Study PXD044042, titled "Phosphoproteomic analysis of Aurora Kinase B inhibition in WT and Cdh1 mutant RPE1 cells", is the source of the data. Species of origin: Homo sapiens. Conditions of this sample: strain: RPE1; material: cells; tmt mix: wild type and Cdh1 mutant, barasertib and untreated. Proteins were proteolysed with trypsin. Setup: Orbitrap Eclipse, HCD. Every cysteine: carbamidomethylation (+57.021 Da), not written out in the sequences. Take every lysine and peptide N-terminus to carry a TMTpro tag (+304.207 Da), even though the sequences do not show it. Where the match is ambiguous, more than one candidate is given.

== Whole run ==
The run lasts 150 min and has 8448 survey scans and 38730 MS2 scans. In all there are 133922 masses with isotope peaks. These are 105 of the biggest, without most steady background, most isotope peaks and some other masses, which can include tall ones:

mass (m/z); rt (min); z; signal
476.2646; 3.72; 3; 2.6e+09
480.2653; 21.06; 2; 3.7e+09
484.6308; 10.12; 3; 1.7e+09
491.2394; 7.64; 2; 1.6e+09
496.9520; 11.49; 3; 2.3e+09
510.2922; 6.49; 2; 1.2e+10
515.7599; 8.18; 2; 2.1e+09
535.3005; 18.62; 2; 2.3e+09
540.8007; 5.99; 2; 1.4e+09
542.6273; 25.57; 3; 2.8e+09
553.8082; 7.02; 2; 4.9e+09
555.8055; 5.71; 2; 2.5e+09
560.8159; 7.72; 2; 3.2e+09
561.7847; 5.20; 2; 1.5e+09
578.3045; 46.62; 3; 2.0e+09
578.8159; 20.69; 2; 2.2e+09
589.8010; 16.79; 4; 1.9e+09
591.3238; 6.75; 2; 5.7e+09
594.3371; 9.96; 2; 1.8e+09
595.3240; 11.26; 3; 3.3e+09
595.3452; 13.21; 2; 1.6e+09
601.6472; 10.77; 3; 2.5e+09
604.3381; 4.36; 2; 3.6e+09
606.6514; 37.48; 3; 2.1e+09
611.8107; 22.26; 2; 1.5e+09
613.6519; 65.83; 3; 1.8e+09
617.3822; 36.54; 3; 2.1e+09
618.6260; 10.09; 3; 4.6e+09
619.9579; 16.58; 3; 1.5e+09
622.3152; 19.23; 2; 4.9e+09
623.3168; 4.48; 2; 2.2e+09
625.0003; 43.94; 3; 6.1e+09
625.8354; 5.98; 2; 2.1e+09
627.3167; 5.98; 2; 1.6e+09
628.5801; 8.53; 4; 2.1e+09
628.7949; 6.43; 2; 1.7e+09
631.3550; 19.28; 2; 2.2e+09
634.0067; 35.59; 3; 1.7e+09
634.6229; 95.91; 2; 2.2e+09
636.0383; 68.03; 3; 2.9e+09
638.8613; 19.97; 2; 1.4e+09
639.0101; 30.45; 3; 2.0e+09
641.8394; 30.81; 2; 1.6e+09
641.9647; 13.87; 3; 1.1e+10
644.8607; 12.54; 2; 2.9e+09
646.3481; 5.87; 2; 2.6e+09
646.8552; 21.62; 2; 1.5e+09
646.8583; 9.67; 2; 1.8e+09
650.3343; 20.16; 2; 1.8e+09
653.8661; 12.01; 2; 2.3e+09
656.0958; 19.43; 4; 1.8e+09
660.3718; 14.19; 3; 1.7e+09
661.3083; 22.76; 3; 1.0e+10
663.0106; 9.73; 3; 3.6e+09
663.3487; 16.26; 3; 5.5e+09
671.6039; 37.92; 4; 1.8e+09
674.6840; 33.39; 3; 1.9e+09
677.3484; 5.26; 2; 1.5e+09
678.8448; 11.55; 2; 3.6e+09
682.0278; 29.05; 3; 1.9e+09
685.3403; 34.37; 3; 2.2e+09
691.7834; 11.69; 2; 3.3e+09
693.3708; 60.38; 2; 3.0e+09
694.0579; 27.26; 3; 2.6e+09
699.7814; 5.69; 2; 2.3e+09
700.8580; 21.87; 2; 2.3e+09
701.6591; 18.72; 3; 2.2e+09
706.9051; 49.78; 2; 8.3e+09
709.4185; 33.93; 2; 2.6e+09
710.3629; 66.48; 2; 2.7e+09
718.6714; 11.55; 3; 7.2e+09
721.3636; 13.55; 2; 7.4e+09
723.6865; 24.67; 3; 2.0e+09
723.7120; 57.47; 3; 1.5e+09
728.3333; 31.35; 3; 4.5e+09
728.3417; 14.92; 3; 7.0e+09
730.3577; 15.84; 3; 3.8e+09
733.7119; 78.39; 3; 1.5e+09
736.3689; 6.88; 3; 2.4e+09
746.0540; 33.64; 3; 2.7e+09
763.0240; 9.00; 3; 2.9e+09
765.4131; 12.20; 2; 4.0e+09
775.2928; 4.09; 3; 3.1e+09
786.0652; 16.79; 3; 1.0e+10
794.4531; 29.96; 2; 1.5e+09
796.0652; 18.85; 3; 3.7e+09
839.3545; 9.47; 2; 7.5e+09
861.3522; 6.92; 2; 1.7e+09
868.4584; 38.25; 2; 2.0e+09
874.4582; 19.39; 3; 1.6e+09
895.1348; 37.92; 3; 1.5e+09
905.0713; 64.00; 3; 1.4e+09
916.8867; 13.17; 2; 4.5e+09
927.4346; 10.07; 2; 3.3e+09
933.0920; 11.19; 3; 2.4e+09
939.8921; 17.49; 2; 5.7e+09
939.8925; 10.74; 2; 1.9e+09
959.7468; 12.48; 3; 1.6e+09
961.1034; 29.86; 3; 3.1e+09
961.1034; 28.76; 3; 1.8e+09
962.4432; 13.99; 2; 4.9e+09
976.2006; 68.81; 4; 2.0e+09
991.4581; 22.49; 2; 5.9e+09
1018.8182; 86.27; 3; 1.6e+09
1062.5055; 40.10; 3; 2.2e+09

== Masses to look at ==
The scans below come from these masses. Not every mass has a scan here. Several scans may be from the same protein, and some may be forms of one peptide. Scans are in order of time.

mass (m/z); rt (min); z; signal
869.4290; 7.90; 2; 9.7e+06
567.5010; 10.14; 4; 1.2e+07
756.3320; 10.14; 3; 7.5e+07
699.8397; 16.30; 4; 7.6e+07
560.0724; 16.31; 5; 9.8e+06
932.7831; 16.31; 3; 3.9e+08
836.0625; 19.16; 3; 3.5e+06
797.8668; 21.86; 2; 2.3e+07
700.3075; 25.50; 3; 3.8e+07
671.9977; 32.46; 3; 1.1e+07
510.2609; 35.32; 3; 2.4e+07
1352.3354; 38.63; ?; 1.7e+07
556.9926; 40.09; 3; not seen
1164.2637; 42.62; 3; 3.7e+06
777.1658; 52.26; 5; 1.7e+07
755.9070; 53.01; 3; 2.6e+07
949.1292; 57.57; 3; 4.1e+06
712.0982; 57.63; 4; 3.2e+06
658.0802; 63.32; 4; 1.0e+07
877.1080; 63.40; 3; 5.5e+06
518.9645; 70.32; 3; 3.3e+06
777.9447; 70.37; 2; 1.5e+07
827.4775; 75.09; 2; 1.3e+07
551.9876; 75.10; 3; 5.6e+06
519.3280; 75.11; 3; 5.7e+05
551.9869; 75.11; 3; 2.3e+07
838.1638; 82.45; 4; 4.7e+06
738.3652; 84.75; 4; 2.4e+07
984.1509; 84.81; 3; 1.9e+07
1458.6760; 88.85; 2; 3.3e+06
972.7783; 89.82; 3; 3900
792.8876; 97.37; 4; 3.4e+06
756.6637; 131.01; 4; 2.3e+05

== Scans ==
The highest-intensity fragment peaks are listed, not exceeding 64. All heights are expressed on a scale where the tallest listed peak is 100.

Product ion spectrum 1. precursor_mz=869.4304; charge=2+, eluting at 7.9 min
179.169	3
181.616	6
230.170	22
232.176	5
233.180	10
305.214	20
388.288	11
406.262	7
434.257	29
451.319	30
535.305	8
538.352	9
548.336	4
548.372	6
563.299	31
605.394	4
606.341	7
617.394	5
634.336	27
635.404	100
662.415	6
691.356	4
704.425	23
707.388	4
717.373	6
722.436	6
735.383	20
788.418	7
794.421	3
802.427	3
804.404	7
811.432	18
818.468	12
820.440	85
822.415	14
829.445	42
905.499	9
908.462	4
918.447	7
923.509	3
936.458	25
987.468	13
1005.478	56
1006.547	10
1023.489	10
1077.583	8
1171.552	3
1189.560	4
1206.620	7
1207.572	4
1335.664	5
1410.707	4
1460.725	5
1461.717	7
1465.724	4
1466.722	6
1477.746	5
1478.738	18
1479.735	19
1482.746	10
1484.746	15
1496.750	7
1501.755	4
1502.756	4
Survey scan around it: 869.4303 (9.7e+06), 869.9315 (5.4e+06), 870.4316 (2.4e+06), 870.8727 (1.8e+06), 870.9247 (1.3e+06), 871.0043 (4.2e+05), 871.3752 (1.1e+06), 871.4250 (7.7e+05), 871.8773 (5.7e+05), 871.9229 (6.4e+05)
Peak annotations: tag ion (305.214), a1 (406.262), b1 (434.257), y1 (451.319), a2 (535.305), y2 (538.352), b2 (563.299), a3 (606.341), y3-H2O (617.394), b3 (634.336), y3 (635.404), y4-H3PO4 (704.425), a4 (707.388), b4-H2O (717.373), b4 (735.383), a5 (794.421), b5-H2O (804.404), y5-H3PO4 (818.468), precursor-H3PO4++ (820.440), b5 (822.415), y6-H3PO4 (905.499), a6 (908.462), b6-H2O (918.447), b6 (936.458), b7-H3PO4 (1005.478), y7-H3PO4 (1006.547), y8-H3PO4 (1077.583), b9-H3PO4 (1189.560), y9-H3PO4 (1206.620)
Candidate peptides:
1. EEATSNS[+79.9663]PSK - 99%
From: Transcription initiation factor TFIID subunit 1 (TAF1, P21675) (or a close relative)

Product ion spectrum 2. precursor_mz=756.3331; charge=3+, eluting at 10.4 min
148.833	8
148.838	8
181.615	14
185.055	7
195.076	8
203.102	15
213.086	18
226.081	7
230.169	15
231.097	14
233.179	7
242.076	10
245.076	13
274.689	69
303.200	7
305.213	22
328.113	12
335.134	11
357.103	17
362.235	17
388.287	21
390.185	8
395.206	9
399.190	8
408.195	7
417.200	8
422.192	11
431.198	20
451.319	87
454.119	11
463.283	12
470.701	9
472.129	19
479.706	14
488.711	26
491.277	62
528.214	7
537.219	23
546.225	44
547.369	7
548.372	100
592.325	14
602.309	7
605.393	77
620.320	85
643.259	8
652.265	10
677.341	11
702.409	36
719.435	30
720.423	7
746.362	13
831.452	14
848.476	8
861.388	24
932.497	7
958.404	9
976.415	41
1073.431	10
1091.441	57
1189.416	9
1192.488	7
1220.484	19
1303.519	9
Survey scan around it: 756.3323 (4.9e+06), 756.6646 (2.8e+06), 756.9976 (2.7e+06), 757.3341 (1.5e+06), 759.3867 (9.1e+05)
Peak annotations: int. ET-CO (203.102), int. ET-H2O (213.086), int. ET (231.097), int. DE (245.076), y2++ (274.689), y3++ (303.200), tag ion (305.213), b1 (362.235), y1 (451.319), a2 (463.283), b2 (491.277), y2 (548.372), a3 (592.325), b3-H2O (602.309), y3 (605.393), b3 (620.320), b4 (677.341), y4-NH3 (702.409), y4 (719.435), b5-H3PO4 (746.362), y5-NH3 (831.452), y5 (848.476), b6-H3PO4 (861.388), y6-NH3 (932.497), b7-H3PO4 (976.415), b8-H3PO4 (1091.441), b8 (1189.416), b9-H3PO4 (1220.484)
Candidate peptides:
1. GEEGS[+79.9663]DDDETENGPK - 99%
From: RNA polymerase-associated protein CTR9 homolog (CTR9, Q6PD62)

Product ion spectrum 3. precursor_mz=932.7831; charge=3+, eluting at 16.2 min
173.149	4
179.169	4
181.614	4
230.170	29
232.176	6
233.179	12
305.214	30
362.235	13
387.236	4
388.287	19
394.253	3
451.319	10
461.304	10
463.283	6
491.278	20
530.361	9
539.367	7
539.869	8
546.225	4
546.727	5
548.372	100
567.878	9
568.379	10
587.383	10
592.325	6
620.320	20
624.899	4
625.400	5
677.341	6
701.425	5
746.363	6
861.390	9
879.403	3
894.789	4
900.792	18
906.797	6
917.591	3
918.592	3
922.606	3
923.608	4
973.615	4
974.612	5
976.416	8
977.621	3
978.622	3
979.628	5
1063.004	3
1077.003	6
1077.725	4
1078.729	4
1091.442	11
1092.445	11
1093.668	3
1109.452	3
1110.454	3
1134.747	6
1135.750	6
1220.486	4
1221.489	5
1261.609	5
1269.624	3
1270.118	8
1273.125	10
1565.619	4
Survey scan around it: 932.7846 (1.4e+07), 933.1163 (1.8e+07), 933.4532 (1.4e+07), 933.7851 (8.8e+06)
Relative to scan 2, this peptide measures about 529.35 Da heavier. Shared peaks include scan 2's b1, b2, b3, b4, y1 and y2. Moved by the same mass, divided by the ion's charge: that scan's y2++ to 539.367 (y4++ here), y3 to 1134.747 (y5 here), y3++ to 567.878 (y5++ here).
Peak annotations: tag ion (305.214), b1 (362.235), y1 (451.319), a2 (463.283), b2 (491.278), y2-H2O (530.361), y4++ (539.367), y4++ iso1 (539.869), y2 (548.372), y5++ (567.878), y5++ iso1 (568.379), int. GPK (587.383), a3 (592.325), b3 (620.320), y6++ (624.899), y6++ iso1 (625.400), b4 (677.341), int. NGPK (701.425), b5-H3PO4 (746.363), b6-H3PO4 (861.390), b7-H3PO4 (976.416), y4 (1077.725), y4 iso1 (1078.729), b8-H3PO4 (1091.442), b8-H3PO4 iso1 (1092.445), y5 (1134.747), y5 iso1 (1135.750), b9-H3PO4 (1220.486), b9-H3PO4 iso1 (1221.489)
Candidate peptides:
1. GEEGS[+79.9663]DDDETENGPKPK - 98%
From: RNA polymerase-associated protein CTR9 homolog (CTR9, Q6PD62)

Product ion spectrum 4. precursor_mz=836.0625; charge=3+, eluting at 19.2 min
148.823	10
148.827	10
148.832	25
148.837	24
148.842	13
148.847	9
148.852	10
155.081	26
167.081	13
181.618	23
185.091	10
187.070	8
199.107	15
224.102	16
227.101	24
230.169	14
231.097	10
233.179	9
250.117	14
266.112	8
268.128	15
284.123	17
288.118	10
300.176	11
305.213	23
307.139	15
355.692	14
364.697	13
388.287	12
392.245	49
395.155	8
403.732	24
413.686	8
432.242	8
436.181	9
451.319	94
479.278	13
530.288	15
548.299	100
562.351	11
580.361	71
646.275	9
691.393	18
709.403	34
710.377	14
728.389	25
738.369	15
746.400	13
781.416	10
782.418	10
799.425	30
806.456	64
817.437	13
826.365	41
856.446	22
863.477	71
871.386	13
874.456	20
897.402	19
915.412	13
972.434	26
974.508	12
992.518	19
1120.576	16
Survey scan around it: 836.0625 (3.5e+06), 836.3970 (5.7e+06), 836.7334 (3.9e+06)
Peak annotations: int. GP (155.081), int. PS-H2O (167.081), int. PS (185.091), int. EG (187.070), int. PT (199.107), int. PE (227.101), int. TE (231.097), int. EGP-H2O (266.112), int. EGP (284.123), int. TEG (288.118), tag ion (305.213), b1 (392.245), y4++ (403.732), y5++ (432.242), y1 (451.319), b2 (479.278), b3-H3PO4 (548.299), y2-H2O (562.351), y2 (580.361), b3 (646.275), y3-H2O (691.393), y3 (709.403), b5-H3PO4 (746.400), y4 (806.456), b6-H3PO4 (817.437), b5-H2O (826.365), y5 (863.477), b7-H3PO4 (874.456), b6-H2O (897.402), b6 (915.412), b7 (972.434), y6-H2O (974.508), y6 (992.518), y8 (1120.576)
Candidate peptides:
1. SSS[+79.9663]PTAGPSTEGAEGPEEK - 98%
From: Lysine-specific demethylase 2B (KDM2B, Q8NHM5)

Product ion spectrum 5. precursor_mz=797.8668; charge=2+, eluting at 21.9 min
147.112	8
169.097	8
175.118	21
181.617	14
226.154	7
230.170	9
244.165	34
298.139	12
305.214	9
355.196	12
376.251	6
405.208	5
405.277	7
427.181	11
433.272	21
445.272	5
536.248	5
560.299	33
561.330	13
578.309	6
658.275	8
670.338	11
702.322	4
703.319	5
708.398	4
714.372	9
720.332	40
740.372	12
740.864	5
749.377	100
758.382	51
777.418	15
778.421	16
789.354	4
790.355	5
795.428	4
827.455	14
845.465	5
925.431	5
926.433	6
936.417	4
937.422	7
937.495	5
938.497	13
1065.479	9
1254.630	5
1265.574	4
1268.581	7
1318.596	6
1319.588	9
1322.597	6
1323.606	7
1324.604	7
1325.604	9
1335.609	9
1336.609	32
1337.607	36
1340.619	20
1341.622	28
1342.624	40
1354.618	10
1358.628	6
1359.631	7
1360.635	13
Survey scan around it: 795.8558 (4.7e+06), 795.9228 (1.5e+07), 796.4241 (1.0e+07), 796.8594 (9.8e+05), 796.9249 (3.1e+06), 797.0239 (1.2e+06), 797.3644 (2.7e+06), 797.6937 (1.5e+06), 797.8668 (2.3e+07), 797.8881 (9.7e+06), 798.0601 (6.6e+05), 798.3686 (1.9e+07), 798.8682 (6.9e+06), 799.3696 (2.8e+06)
Peak annotations: y1 (175.118), tag ion (305.214), y3 (405.208), a1 (405.277), b1 (433.272), y4 (536.248), b2 (561.330), y6-H2O (702.322), b3 (708.398), y6 (720.332), b4-H3PO4 (777.418), precursor-NH3++ (789.354), y8-H3PO4 (936.417)
Candidate peptides:
1. QQFS[+79.9663]PSMTER - 95%
From: E3 ubiquitin-protein ligase DTX3L (DTX3L, Q8TDB6)

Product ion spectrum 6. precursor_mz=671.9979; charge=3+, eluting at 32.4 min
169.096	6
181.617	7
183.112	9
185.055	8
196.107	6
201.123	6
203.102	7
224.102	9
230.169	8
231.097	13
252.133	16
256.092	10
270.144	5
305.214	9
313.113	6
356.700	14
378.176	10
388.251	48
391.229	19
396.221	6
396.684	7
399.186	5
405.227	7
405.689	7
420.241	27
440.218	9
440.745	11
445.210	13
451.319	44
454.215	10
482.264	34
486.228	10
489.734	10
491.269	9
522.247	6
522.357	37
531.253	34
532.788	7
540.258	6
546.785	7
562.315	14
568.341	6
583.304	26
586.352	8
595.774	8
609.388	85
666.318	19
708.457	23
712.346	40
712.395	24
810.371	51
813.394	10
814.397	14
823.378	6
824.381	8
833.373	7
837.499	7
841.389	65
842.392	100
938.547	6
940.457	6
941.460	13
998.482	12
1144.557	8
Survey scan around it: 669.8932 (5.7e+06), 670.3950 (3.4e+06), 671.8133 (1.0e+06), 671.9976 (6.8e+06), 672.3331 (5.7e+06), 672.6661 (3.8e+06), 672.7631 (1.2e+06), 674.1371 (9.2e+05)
Peak annotations: int. PAT-H2O (252.133), int. PAT (270.144), tag ion (305.214), int. PATE (399.186), y1 (451.319), b1 (486.228), y2 (522.357), b3-H3PO4 (586.352), y3 (609.388), precursor-NH3+++ (666.318), y4 (708.457), b5-H3PO4 (810.371), y5 (837.499), y6 (938.547)
Candidate peptides:
1. T[+79.9663]PTGS[+79.9663]PATEVSAK - 95%
From: Lysine-specific demethylase 2B (KDM2B, Q8NHM5)

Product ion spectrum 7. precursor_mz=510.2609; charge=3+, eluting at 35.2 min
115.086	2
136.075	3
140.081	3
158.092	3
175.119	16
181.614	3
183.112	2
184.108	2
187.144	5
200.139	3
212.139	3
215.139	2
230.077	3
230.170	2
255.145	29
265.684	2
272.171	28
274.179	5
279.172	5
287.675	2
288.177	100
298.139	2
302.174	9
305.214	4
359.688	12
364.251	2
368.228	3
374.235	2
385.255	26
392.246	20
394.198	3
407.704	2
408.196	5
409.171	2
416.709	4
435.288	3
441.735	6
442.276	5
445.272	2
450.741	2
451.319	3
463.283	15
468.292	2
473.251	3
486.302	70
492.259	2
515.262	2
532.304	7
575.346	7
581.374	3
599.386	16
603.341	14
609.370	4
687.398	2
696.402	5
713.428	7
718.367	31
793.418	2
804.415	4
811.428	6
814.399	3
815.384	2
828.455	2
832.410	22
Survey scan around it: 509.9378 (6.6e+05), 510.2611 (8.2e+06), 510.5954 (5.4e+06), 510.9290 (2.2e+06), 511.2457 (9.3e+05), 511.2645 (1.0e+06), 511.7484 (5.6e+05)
Peak annotations: y1-NH3 (158.092), y1 (175.119), int. LT-CO (187.144), int. LT (215.139), int. DN (230.077), y2-NH3 (255.145), y2 (272.171), tag ion (305.214), a1 (364.251), y3-NH3 (368.228), y3 (385.255), b1 (392.246), a2 (435.288), y8-NH3++ (441.735), b2-H2O (445.272), b2 (463.283), y4-H2O (468.292), y4 (486.302), b3-H3PO4 (532.304), y5-H2O (581.374), y5 (599.386), b4-H3PO4 (603.341), y6-NH3 (696.402), y6 (713.428), b5-H3PO4 (718.367), y7-NH3 (811.428), y7 (828.455), b6-H3PO4 (832.410)
Candidate peptides:
1. SAS[+79.9663]ADNLTLPR - 99%
From: Cyclin-Y (CCNY, Q8ND76)

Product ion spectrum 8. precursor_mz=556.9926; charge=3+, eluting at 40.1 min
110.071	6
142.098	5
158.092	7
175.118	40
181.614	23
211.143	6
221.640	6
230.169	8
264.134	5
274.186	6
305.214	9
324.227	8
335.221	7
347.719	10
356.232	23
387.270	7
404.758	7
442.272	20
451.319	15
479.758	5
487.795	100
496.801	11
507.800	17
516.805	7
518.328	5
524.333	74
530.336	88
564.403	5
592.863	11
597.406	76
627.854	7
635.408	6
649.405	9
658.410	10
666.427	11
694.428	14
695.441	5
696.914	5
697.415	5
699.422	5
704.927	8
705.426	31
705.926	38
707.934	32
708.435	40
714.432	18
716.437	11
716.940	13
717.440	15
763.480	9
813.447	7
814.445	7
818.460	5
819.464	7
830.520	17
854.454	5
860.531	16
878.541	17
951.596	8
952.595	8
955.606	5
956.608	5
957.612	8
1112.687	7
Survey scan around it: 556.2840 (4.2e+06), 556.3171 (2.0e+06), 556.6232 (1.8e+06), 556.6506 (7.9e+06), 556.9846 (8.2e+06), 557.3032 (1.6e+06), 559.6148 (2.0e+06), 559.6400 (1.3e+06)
Peak annotations: Imm-H (110.071), y1-NH3 (158.092), y1 (175.118), int. PL (211.143), b1++ (221.640), y2 (274.186), tag ion (305.214), int. PLL (324.227), b3-NH3++ (347.719), b3++ (356.232), y3 (387.270), b4++ (404.758), b1 (442.272), y8++ (479.758), b6-H3PO4++ (487.795), precursor-H3PO4+++ (524.333), b8-H3PO4++ (592.863), y5 (597.406), b9-H3PO4++ (649.405), y6-H3PO4 (666.427), b3-NH3 (694.428), y7-H3PO4 (763.480), y8-H3PO4 (860.531)
Candidate peptides:
1. HLRPPS[+79.9663]PLLVR - 99%
From: E3 ubiquitin-protein ligase DTX3L (DTX3L, Q8TDB6)

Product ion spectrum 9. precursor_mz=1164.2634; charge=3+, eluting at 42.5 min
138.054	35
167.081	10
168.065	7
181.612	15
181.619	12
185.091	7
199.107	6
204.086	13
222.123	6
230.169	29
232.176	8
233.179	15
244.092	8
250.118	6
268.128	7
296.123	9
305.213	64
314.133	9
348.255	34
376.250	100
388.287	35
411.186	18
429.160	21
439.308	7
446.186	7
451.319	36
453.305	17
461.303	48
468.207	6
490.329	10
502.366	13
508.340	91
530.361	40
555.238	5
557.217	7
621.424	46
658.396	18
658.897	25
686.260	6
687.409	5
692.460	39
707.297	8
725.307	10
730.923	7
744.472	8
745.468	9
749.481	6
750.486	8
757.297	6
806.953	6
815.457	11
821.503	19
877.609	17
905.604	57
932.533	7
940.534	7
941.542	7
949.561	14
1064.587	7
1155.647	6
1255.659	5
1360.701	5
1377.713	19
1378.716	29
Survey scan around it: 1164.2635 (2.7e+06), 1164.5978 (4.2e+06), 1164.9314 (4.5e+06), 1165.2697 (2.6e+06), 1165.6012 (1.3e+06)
Peak annotations: int. PS-H2O (167.081), int. PS (185.091), int. PT (199.107), int. DQ (244.092), int. PTD-H2O (296.123), tag ion (305.213), int. PTD (314.133), a1 (348.255), b1 (376.250), int. PPTD (411.186), int. PSED (429.160), y1 (451.319), b3++ (453.305), int. PPTDG (468.207), y2-H2O (490.329), int. PK-CO (502.366), y2 (508.340), int. PK (530.361), int. PPTDGS (555.238), int. PSEDQ (557.217), y3 (621.424), b7++ (658.396), b7++ iso1 (658.897), int. PSEDQE (686.260), y4 (692.460), b11-H3PO4++ (815.457), y5 (821.503), a3 (877.609), b3 (905.604), y6-NH3 (932.533), int. PKPPTD (940.534), int. PKPPTD iso1 (941.542), y6 (949.561), y7 (1064.587), y10 (1377.713), y10 iso1 (1378.716)
Candidate peptides:
1. APKPPTDGSTS[+79.9663]PTSTPSEDQEALGK - 60%
2. APKPPTDGS[+79.9663]TSPTSTPSEDQEALGK - 25%
3. APKPPTDGST[+79.9663]SPTSTPSEDQEALGK - 10%
Localization is not certain.
From: Lysine-specific demethylase 2B (KDM2B, Q8NHM5)

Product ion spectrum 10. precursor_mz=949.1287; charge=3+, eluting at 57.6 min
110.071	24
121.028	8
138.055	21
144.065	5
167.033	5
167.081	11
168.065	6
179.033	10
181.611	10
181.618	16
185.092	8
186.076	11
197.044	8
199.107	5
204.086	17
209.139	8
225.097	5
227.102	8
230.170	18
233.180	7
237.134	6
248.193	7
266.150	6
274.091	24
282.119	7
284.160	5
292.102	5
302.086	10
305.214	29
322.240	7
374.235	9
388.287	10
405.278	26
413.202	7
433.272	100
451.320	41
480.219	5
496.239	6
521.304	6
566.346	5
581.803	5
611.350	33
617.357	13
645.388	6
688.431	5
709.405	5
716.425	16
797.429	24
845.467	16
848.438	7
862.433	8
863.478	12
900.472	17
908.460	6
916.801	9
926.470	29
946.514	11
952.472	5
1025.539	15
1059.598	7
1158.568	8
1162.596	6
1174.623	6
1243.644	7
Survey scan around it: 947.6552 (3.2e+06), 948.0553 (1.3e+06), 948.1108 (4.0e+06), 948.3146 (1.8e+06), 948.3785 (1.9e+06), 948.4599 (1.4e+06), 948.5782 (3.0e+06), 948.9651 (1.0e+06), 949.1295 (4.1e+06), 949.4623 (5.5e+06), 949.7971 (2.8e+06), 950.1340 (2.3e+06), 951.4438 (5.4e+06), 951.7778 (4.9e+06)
Peak annotations: Imm-H (110.071), int. PS-H2O (167.081), int. PS (185.092), int. PT (199.107), int. HV-CO (209.139), int. SH (225.097), int. HV (237.134), int. PSV-H2O (266.150), int. GSH (282.119), int. PSV (284.160), tag ion (305.214), a1 (405.278), int. PSVE (413.202), b1 (433.272), y1 (451.320), int. PTGSH (480.219), y6++ (581.803), y2 (611.350), b3 (617.357), a4 (688.431), b4 (716.425), y3 (797.429), b5 (845.467), y4-H2O (908.460), y4 (926.470), b6 (946.514), y5 (1025.539), b7 (1059.598), y6 (1162.596), b8 (1174.623), b9-H3PO4 (1243.644)
Candidate peptides:
1. QPSVETLDS[+79.9663]PTGSHVEWCK - 85%
2. QPSVETLDSPTGS[+79.9663]HVEWCK - 10%
Localization is not certain.
From: Phosphatidylinositol-3-phosphate phosphatase MTMR1 (MTMR1, Q13613)

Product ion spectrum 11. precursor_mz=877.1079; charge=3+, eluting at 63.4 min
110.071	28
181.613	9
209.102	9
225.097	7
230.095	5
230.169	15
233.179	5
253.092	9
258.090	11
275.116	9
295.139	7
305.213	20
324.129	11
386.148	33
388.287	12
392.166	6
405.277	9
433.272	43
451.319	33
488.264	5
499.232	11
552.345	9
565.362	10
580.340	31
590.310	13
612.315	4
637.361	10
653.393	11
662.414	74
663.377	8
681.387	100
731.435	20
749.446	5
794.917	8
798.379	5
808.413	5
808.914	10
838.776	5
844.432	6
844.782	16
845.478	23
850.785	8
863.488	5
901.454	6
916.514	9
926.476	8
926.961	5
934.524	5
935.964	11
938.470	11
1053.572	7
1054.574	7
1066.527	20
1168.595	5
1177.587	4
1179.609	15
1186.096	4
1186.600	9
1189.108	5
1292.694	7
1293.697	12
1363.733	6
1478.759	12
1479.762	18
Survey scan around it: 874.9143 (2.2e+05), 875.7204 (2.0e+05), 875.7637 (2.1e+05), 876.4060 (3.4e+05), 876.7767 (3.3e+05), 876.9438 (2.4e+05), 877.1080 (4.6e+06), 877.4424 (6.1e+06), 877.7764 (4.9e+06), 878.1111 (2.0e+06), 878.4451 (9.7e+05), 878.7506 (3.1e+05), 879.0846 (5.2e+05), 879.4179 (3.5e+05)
Peak annotations: Imm-H (110.071), int. HA (209.102), int. DH-CO (225.097), int. PC-CO (230.095), int. DH (253.092), int. PC (258.090), tag ion (305.213), int. ADH (324.129), int. PCQ (386.148), a1 (405.277), b1 (433.272), y1 (451.319), y6-NH3++ (499.232), a2 (552.345), y2 (565.362), b2 (580.340), int. PCQLL (612.315), a3 (653.393), y3 (662.414), b3-H2O (663.377), b3 (681.387), y4-H3PO4 (731.435), b11++ (808.413), b11++ iso1 (808.914), y5-H3PO4 (845.478), y6-H3PO4 (916.514), b5 (938.470), y7-H3PO4 (1053.572), y7-H3PO4 iso1 (1054.574), b6 (1066.527), y8-H3PO4 (1168.595), b7 (1179.609), b8 (1292.694), b8 iso1 (1293.697), b9 (1363.733), b10 (1478.759), b10 iso1 (1479.762)
Candidate peptides:
1. QFTPCQLLADHANS[+79.9663]PNK - 99%
From: Trifunctional enzyme subunit alpha, mitochondrial (HADHA, P40939)

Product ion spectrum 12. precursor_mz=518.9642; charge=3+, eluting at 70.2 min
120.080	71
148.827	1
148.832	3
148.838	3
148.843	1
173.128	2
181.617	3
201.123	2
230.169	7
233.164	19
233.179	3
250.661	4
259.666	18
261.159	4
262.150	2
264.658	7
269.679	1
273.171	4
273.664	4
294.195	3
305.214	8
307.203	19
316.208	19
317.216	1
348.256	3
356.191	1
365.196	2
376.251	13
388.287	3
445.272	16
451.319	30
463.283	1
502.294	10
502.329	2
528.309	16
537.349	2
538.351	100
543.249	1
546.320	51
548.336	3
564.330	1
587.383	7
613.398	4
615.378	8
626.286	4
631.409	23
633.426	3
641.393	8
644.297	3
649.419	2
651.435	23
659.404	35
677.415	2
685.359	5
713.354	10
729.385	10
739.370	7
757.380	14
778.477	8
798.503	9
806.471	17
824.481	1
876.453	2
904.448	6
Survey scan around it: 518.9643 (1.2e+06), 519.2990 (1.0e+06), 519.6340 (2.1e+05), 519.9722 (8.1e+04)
Peak annotations: Imm-F (120.080), int. LS-CO (173.128), int. LS (201.123), int. IF-CO (233.164), int. IF (261.159), y2++ (269.679), tag ion (305.214), y3-H2O++ (317.216), a1 (348.256), b1 (376.251), b2-H3PO4 (445.272), y1 (451.319), y2 (538.351), b2 (543.249), b3-H3PO4 (546.320), b3-H2O (626.286), y3-H2O (633.426), b3 (644.297), y3 (651.435), b4-H3PO4 (659.404), a4 (729.385), b4-H2O (739.370), b4 (757.380), y4 (798.503), b5-H3PO4 (806.471), a5 (876.453), b5 (904.448)
Candidate peptides:
1. AS[+79.9663]TIFLSK - 95%
From: Cyclin-Y (CCNY, Q8ND76) (or a close relative)

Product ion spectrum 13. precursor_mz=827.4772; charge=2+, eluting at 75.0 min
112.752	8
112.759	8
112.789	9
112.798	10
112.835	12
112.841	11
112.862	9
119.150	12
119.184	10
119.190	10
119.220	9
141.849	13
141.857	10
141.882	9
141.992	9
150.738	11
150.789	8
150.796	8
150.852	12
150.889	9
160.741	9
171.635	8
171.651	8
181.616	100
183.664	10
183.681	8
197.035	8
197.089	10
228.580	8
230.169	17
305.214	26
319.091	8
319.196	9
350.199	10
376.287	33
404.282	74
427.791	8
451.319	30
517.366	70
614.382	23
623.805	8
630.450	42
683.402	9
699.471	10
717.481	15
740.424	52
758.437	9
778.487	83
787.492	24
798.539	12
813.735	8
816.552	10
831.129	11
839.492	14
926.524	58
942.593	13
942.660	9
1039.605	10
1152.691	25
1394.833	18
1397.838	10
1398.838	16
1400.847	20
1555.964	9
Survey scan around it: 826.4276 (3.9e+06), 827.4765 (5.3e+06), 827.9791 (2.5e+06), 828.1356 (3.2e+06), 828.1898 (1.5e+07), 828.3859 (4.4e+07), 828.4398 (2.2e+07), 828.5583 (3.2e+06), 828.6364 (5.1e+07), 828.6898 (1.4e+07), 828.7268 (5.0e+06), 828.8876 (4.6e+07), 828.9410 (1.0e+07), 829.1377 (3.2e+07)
Peak annotations: tag ion (305.214), a1 (376.287), b1 (404.282), y1 (451.319), b2 (517.366), y2 (614.382), b3 (630.450), y3-H3PO4 (683.402), b4-H2O (699.471), b4 (717.481), y4-H3PO4 (740.424), precursor-H3PO4++ (778.487), b5-H2O (798.539), b5 (816.552), y5-H3PO4 (839.492), y6-H3PO4 (926.524), b7-H3PO4 (942.593), y7-H3PO4 (1039.605), y8-H3PO4 (1152.691)
Candidate peptides:
1. VLISVGS[+79.9663]YK - 99%
From: Guanine nucleotide exchange protein SMCR8 (SMCR8, Q8TEV9)

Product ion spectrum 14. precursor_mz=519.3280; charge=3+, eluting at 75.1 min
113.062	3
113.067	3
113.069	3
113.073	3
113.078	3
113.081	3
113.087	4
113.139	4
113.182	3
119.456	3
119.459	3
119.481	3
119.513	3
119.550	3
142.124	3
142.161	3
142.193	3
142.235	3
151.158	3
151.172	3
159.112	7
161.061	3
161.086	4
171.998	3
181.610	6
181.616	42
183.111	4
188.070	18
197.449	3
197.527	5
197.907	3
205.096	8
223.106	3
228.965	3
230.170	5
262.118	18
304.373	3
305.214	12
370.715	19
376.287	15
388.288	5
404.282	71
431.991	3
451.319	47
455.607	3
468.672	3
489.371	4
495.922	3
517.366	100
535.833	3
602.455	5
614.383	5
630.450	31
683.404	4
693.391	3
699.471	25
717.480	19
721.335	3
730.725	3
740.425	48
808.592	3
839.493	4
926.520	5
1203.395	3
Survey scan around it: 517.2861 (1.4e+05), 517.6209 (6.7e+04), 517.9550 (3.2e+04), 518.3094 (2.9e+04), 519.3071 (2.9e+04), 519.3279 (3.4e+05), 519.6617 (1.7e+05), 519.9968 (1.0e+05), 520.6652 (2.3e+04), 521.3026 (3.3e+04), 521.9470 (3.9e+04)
Relative to scan 13, the neutral mass is about 97.98 Da lighter. Shared peaks include that scan's b1, b2, b3, b4, y1 and y2.
Peak annotations: tag ion (305.214), y4++ (370.715), a1 (376.287), b1 (404.282), y1 (451.319), a2 (489.371), b2 (517.366), a3 (602.455), y2 (614.383), b3 (630.450), y3 (683.404), b4-H2O (699.471), b4 (717.480), y4 (740.425), y5 (839.493), y6 (926.520)
Candidate peptides:
1. VLISVGS[-18.0106]YK - 90%
From: Guanine nucleotide exchange protein SMCR8 (SMCR8, Q8TEV9)

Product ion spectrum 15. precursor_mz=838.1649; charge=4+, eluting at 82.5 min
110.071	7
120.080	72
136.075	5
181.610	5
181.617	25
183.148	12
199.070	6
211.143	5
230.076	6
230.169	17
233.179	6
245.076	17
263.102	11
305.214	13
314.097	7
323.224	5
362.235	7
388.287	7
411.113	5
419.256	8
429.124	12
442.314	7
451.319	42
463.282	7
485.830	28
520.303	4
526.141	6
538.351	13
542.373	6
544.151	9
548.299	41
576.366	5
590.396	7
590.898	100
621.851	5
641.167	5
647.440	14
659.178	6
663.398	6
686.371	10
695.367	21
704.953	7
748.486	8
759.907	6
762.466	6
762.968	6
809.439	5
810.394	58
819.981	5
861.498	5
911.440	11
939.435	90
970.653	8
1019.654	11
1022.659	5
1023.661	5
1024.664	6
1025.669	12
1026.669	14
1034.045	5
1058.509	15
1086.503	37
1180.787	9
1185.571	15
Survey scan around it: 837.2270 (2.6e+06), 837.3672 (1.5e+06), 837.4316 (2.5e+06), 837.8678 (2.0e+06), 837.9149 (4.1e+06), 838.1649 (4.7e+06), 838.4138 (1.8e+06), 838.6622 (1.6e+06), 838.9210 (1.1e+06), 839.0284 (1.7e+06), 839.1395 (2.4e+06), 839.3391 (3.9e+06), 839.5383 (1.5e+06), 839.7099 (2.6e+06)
Peak annotations: Imm-F (120.080), int. LP-CO (183.148), int. LP (211.143), int. ND (230.076), int. DE (245.076), int. FD (263.102), tag ion (305.214), b1 (362.235), b2 (419.256), y2++ (442.314), y1 (451.319), y3++ (485.830), a3 (520.303), y4++ (542.373), b3 (548.299), y5++ (590.898), y6++ (647.440), b4 (695.367), y7++ (704.953), y8++ (762.466), y8++ iso1 (762.968), b5 (810.394), y9++ (819.981), y10-H3PO4++ (861.498), a6 (911.440), b6 (939.435), y3 (970.653), a7 (1058.509), b7 (1086.503), y5 (1180.787), b8 (1185.571)
Candidate peptides:
1. GGEFDEFVNDDT[+79.9663]DDDLPISKK via the M+1 peak - 99%
From: RNA polymerase-associated protein CTR9 homolog (CTR9, Q6PD62)

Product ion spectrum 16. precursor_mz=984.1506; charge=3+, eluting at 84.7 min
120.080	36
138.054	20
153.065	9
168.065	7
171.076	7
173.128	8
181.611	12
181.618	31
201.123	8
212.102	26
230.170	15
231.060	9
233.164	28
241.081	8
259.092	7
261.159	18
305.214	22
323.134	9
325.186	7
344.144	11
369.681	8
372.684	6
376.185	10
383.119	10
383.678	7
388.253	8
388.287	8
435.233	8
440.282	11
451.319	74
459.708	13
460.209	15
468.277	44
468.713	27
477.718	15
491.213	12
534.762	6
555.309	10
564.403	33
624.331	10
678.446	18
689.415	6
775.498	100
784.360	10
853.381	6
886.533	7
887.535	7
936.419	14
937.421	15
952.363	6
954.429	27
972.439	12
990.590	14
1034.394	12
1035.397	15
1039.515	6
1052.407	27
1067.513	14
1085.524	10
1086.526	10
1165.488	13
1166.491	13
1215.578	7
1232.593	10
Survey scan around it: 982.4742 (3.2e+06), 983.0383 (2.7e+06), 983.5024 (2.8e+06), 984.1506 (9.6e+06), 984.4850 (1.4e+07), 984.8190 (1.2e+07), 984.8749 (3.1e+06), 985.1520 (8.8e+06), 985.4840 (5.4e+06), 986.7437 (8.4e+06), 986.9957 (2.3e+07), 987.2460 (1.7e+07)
Peak annotations: Imm-F (120.080), int. TV-CO (173.128), int. TV (201.123), int. PN (212.102), int. DD (231.060), int. IF-CO (233.164), int. IF (261.159), tag ion (305.214), int. PNL (325.186), int. LDD (344.144), int. FLD (376.185), y4++ (388.253), a1 (440.282), y1 (451.319), b1 (468.277), int. FLDD (491.213), b2 (555.309), y2 (564.403), b3-H3PO4 (624.331), y3 (678.446), y4 (775.498), b4-H3PO4 (784.360), y5-NH3 (886.533), y5-NH3 iso1 (887.535), b6-H3PO4 (972.439), y6 (990.590), b6-H2O (1052.407), b7-H3PO4 (1085.524), b7-H3PO4 iso1 (1086.526), b7-H2O (1165.488), b7-H2O iso1 (1166.491), b8-H3PO4 (1232.593)
Candidate peptides:
1. YSS[+79.9663]CSTIFLDDSTVSQPNLK - 75%
2. YSSCS[+79.9663]TIFLDDSTVSQPNLK - 20%
Localization is not certain.
From: Cyclin-Y (CCNY, Q8ND76)

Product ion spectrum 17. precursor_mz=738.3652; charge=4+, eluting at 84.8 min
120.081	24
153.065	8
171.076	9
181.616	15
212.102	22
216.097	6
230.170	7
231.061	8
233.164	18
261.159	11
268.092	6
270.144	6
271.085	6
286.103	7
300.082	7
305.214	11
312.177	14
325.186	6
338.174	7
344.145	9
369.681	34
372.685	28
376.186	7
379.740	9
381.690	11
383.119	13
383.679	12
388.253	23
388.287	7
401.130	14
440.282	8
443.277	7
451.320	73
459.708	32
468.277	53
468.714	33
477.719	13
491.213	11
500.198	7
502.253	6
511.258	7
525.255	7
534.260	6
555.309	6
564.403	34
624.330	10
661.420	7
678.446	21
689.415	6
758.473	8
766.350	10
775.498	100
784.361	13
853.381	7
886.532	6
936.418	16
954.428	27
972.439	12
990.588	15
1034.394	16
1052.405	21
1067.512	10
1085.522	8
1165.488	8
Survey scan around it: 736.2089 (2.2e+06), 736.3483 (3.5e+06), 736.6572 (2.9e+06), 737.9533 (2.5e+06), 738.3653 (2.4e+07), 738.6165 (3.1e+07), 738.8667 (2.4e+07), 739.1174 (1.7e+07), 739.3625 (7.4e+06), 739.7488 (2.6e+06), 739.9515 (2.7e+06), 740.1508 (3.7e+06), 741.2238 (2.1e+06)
Peak annotations: Imm-F (120.081), int. PN (212.102), int. SQ (216.097), int. DD (231.061), int. IF-CO (233.164), int. IF (261.159), tag ion (305.214), int. PNL (325.186), int. LDD (344.145), int. FLD (376.186), y4-NH3++ (379.740), y4++ (388.253), a1 (440.282), y1 (451.320), b1 (468.277), int. FLDD (491.213), b2 (555.309), y2 (564.403), b3-H3PO4 (624.330), y3-NH3 (661.420), y3 (678.446), y4-NH3 (758.473), y4 (775.498), b4-H3PO4 (784.361), y5-NH3 (886.532), b6-H3PO4 (972.439), y6 (990.588), b6-H2O (1052.405), b7-H3PO4 (1085.522), b7-H2O (1165.488)
Candidate peptides:
1. YSS[+79.9663]CSTIFLDDSTVSQPNLK - 80%
2. YSSCS[+79.9663]TIFLDDSTVSQPNLK - 15%
Localization is not certain.
From: Cyclin-Y (CCNY, Q8ND76)

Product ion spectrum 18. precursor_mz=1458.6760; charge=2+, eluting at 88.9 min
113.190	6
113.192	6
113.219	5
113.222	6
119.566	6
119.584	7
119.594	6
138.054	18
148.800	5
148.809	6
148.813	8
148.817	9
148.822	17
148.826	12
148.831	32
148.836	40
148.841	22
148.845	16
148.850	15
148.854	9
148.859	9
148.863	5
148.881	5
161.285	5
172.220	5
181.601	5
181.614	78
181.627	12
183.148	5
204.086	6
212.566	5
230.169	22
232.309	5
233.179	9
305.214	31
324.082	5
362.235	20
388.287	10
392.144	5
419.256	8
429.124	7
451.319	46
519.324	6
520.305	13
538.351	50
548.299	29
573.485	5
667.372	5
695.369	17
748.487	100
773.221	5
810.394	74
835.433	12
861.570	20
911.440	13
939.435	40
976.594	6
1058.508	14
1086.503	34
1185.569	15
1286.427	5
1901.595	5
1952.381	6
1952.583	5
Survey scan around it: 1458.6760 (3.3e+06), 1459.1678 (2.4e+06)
Peak annotations: tag ion (305.214), b1 (362.235), int. EFD (392.144), b2 (419.256), y1 (451.319), a3 (520.305), y2 (538.351), b3 (548.299), a4 (667.372), b4 (695.369), y4 (748.487), b5 (810.394), y5 (861.570), a6 (911.440), b6 (939.435), y6 (976.594), a7 (1058.508), b7 (1086.503), b8 (1185.569)
Candidate peptides:
1. GGEFDEFVNDDT[+79.9663]DDDLPISK - 90%
From: RNA polymerase-associated protein CTR9 homolog (CTR9, Q6PD62)

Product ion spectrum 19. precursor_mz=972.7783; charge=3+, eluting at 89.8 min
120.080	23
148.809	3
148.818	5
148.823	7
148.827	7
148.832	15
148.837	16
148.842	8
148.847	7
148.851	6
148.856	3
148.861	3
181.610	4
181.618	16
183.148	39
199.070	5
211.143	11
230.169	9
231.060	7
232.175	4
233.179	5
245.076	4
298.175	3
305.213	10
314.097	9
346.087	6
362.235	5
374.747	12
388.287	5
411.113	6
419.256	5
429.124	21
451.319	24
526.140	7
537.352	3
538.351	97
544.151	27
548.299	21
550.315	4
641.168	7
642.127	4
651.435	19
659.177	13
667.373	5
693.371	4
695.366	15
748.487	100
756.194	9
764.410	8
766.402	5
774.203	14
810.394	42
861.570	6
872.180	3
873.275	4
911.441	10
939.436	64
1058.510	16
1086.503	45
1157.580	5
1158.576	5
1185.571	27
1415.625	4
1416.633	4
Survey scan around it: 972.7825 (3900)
The same neutral mass as scan 18, at another charge. Recurring here: that scan's b5, b6, b7, b8, y1, y2, y4 and y5.
Peak annotations: Imm-F (120.080), int. LP-CO (183.148), int. LP (211.143), int. DD (231.060), int. DE (245.076), int. PIS (298.175), tag ion (305.213), int. DDD (346.087), b1 (362.235), y4++ (374.747), b2 (419.256), y1 (451.319), y2 (538.351), b3 (548.299), y3 (651.435), a4 (667.373), b4 (695.366), y4 (748.487), b5 (810.394), y5 (861.570), a6 (911.441), b6 (939.436), a7 (1058.510), b7 (1086.503), a8 (1157.580), a8 iso1 (1158.576), b8 (1185.571)
Candidate peptides:
1. GGEFDEFVNDDT[+79.9663]DDDLPISK - 99%
From: RNA polymerase-associated protein CTR9 homolog (CTR9, Q6PD62)

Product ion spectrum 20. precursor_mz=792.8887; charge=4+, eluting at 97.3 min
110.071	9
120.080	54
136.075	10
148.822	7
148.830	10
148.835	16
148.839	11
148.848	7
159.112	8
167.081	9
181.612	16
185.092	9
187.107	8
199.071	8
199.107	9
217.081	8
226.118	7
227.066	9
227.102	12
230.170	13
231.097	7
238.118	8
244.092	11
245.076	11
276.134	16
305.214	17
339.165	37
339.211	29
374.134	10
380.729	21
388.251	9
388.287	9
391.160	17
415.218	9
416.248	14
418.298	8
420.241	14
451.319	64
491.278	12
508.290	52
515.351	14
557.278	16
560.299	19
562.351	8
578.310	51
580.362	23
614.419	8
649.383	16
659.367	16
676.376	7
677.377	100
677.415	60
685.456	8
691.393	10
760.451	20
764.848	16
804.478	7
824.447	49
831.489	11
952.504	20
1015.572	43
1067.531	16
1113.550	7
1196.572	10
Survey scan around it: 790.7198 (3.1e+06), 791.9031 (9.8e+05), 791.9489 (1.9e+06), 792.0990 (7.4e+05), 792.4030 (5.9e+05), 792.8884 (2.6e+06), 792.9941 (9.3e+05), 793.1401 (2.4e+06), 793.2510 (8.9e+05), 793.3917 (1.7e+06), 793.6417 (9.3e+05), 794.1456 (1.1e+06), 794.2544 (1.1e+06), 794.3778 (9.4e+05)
Peak annotations: Imm-F (120.080), int. SV-CO (159.112), int. PS-H2O (167.081), int. PS (185.092), int. SV (187.107), int. ES-H2O (199.071), int. PE-CO (199.107), int. ES (217.081), int. DE-H2O (227.066), int. PE (227.102), int. QD (244.092), int. DE (245.076), int. FQ (276.134), tag ion (305.214), y3++ (339.211), y4-H3PO4++ (380.729), int. FQD (391.160), int. SVLD (415.218), y5-H3PO4++ (416.248), b1 (420.241), y1 (451.319), b2 (491.278), y7-H3PO4++ (508.290), y7++ (557.278), b3-H2O (560.299), y2-H2O (562.351), b3 (578.310), y2 (580.362), a4 (649.383), b4-H2O (659.367), b4 (677.377), y3 (677.415), y4-H3PO4 (760.451), b5 (824.447), y5-H3PO4 (831.489), b6 (952.504), y7-H3PO4 (1015.572), b7 (1067.531), y7 (1113.550), b8 (1196.572)
Candidate peptides:
1. DASVFQDESNMSVLDIPSAT[+79.9663]PEK - 99%
From: Transcription initiation factor TFIID subunit 1 (TAF1, P21675)

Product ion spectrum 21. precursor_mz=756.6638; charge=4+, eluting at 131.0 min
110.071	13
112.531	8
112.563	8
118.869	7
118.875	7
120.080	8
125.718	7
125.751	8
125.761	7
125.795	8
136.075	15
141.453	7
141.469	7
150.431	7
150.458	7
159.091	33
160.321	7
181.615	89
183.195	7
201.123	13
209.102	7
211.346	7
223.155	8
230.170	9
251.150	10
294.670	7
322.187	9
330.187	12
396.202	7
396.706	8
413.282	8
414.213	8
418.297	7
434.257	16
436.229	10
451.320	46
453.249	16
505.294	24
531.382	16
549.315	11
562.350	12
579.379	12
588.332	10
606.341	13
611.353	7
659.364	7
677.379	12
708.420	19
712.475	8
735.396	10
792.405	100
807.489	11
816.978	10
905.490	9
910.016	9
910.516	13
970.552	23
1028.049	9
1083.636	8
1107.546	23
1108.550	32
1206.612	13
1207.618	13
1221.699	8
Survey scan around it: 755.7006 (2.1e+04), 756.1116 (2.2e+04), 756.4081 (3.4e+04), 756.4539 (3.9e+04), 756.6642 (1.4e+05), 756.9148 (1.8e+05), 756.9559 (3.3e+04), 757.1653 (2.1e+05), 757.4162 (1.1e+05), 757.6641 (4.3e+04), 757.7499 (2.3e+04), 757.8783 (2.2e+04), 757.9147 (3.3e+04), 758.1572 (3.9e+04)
Peak annotations: Imm-H (110.071), Imm-Y (136.075), Imm-W (159.091), int. IS (201.123), int. AH (209.102), int. HI-CO (223.155), int. HI (251.150), int. LAH (322.187), int. WLN (414.213), b1 (434.257), int. NLAH (436.229), y1 (451.320), b2 (505.294), y2-NH3 (562.350), y2 (579.379), b3-H2O (588.332), b3 (606.341), b4-H2O (659.364), b4 (677.379), y3 (708.420), b5 (792.405), y4 (807.489), b6 (905.490), y5 (970.552), y6 (1083.636), b8 (1107.546), b8 iso1 (1108.550), b9 (1206.612), b9 iso1 (1207.618)
Candidate peptides:
1. EATADISDVWLNLAHIYVEQK - 99%
From: RNA polymerase-associated protein CTR9 homolog (CTR9, Q6PD62)

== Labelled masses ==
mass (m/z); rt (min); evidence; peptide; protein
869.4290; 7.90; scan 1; EEATSNS[+79.9663]PSK; TAF1 (or a close relative)
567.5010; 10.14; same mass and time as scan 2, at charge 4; GEEGS[+79.9663]DDDETENGPK; CTR9
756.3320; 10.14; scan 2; GEEGS[+79.9663]DDDETENGPK; CTR9
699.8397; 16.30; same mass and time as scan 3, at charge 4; GEEGS[+79.9663]DDDETENGPKPK; CTR9
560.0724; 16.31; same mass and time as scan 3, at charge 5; GEEGS[+79.9663]DDDETENGPKPK; CTR9
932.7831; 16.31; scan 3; GEEGS[+79.9663]DDDETENGPKPK; CTR9
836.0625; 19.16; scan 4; SSS[+79.9663]PTAGPSTEGAEGPEEK; KDM2B
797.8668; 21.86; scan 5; QQFS[+79.9663]PSMTER; DTX3L
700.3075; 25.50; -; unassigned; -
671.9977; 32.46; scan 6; T[+79.9663]PTGS[+79.9663]PATEVSAK; KDM2B
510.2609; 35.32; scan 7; SAS[+79.9663]ADNLTLPR; CCNY
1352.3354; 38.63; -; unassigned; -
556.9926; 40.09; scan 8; HLRPPS[+79.9663]PLLVR; DTX3L
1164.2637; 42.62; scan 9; APKPPTDGSTS[+79.9663]PTSTPSEDQEALGK (site uncertain); KDM2B
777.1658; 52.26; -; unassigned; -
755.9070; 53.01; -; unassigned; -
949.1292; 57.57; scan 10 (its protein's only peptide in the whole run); QPSVETLDS[+79.9663]PTGSHVEWCK (site uncertain); MTMR1 (rests on one peptide)
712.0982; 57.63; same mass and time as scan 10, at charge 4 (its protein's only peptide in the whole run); QPSVETLDS[+79.9663]PTGSHVEWCK (site uncertain); MTMR1 (rests on one peptide)
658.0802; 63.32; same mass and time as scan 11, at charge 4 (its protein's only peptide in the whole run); QFTPCQLLADHANS[+79.9663]PNK; HADHA (rests on one peptide)
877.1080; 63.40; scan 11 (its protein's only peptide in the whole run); QFTPCQLLADHANS[+79.9663]PNK; HADHA (rests on one peptide)
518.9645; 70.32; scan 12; AS[+79.9663]TIFLSK; CCNY (or a close relative)
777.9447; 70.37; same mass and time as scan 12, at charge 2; AS[+79.9663]TIFLSK; CCNY (or a close relative)
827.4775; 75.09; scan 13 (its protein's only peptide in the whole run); VLISVGS[+79.9663]YK; SMCR8 (rests on one peptide)
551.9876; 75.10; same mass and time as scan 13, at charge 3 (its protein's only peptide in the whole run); VLISVGS[+79.9663]YK; SMCR8 (rests on one peptide)
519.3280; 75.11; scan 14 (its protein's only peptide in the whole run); VLISVGS[-18.0106]YK; SMCR8 (rests on one peptide)
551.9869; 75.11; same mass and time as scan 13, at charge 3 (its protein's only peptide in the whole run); VLISVGS[+79.9663]YK; SMCR8 (rests on one peptide)
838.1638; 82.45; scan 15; GGEFDEFVNDDT[+79.9663]DDDLPISKK via the M+1 peak; CTR9
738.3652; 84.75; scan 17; YSS[+79.9663]CSTIFLDDSTVSQPNLK (site uncertain); CCNY
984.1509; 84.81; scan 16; YSS[+79.9663]CSTIFLDDSTVSQPNLK (site uncertain); CCNY
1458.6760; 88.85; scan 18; GGEFDEFVNDDT[+79.9663]DDDLPISK; CTR9
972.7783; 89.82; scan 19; GGEFDEFVNDDT[+79.9663]DDDLPISK; CTR9
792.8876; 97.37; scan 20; DASVFQDESNMSVLDIPSAT[+79.9663]PEK; TAF1
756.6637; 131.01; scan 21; EATADISDVWLNLAHIYVEQK; CTR9

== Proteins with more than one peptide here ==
- Scans 1 and 20: 2 peptides of Transcription initiation factor TFIID subunit 1 (TAF1, P21675). These scans cover residues 539-548 and 1682-1704 of its 1893 residues. 1 of the peptides could also come from a close relative.
- Scans 2, 3, 15, 18, 19 and 21: 5 peptides of RNA polymerase-associated protein CTR9 homolog (CTR9, Q6PD62). These scans cover residues 675-695, 914-934 and 966-982 of its 1173 residues.
- Scans 4, 6 and 9: 3 peptides of Lysine-specific demethylase 2B (KDM2B, Q8NHM5). These scans cover residues 435-459, 493-505 and 912-930 of its 1336 residues.
- Scans 5 and 8: 2 peptides of E3 ubiquitin-protein ligase DTX3L (DTX3L, Q8TDB6). These scans cover residues 4-14 and 199-208 of its 740 residues.
- Scans 7, 12, 16 and 17: 3 peptides of Cyclin-Y (CCNY, Q8ND76). These scans cover residues 65-72, 98-117 and 324-334 of its 341 residues. 1 of the peptides could also come from a close relative.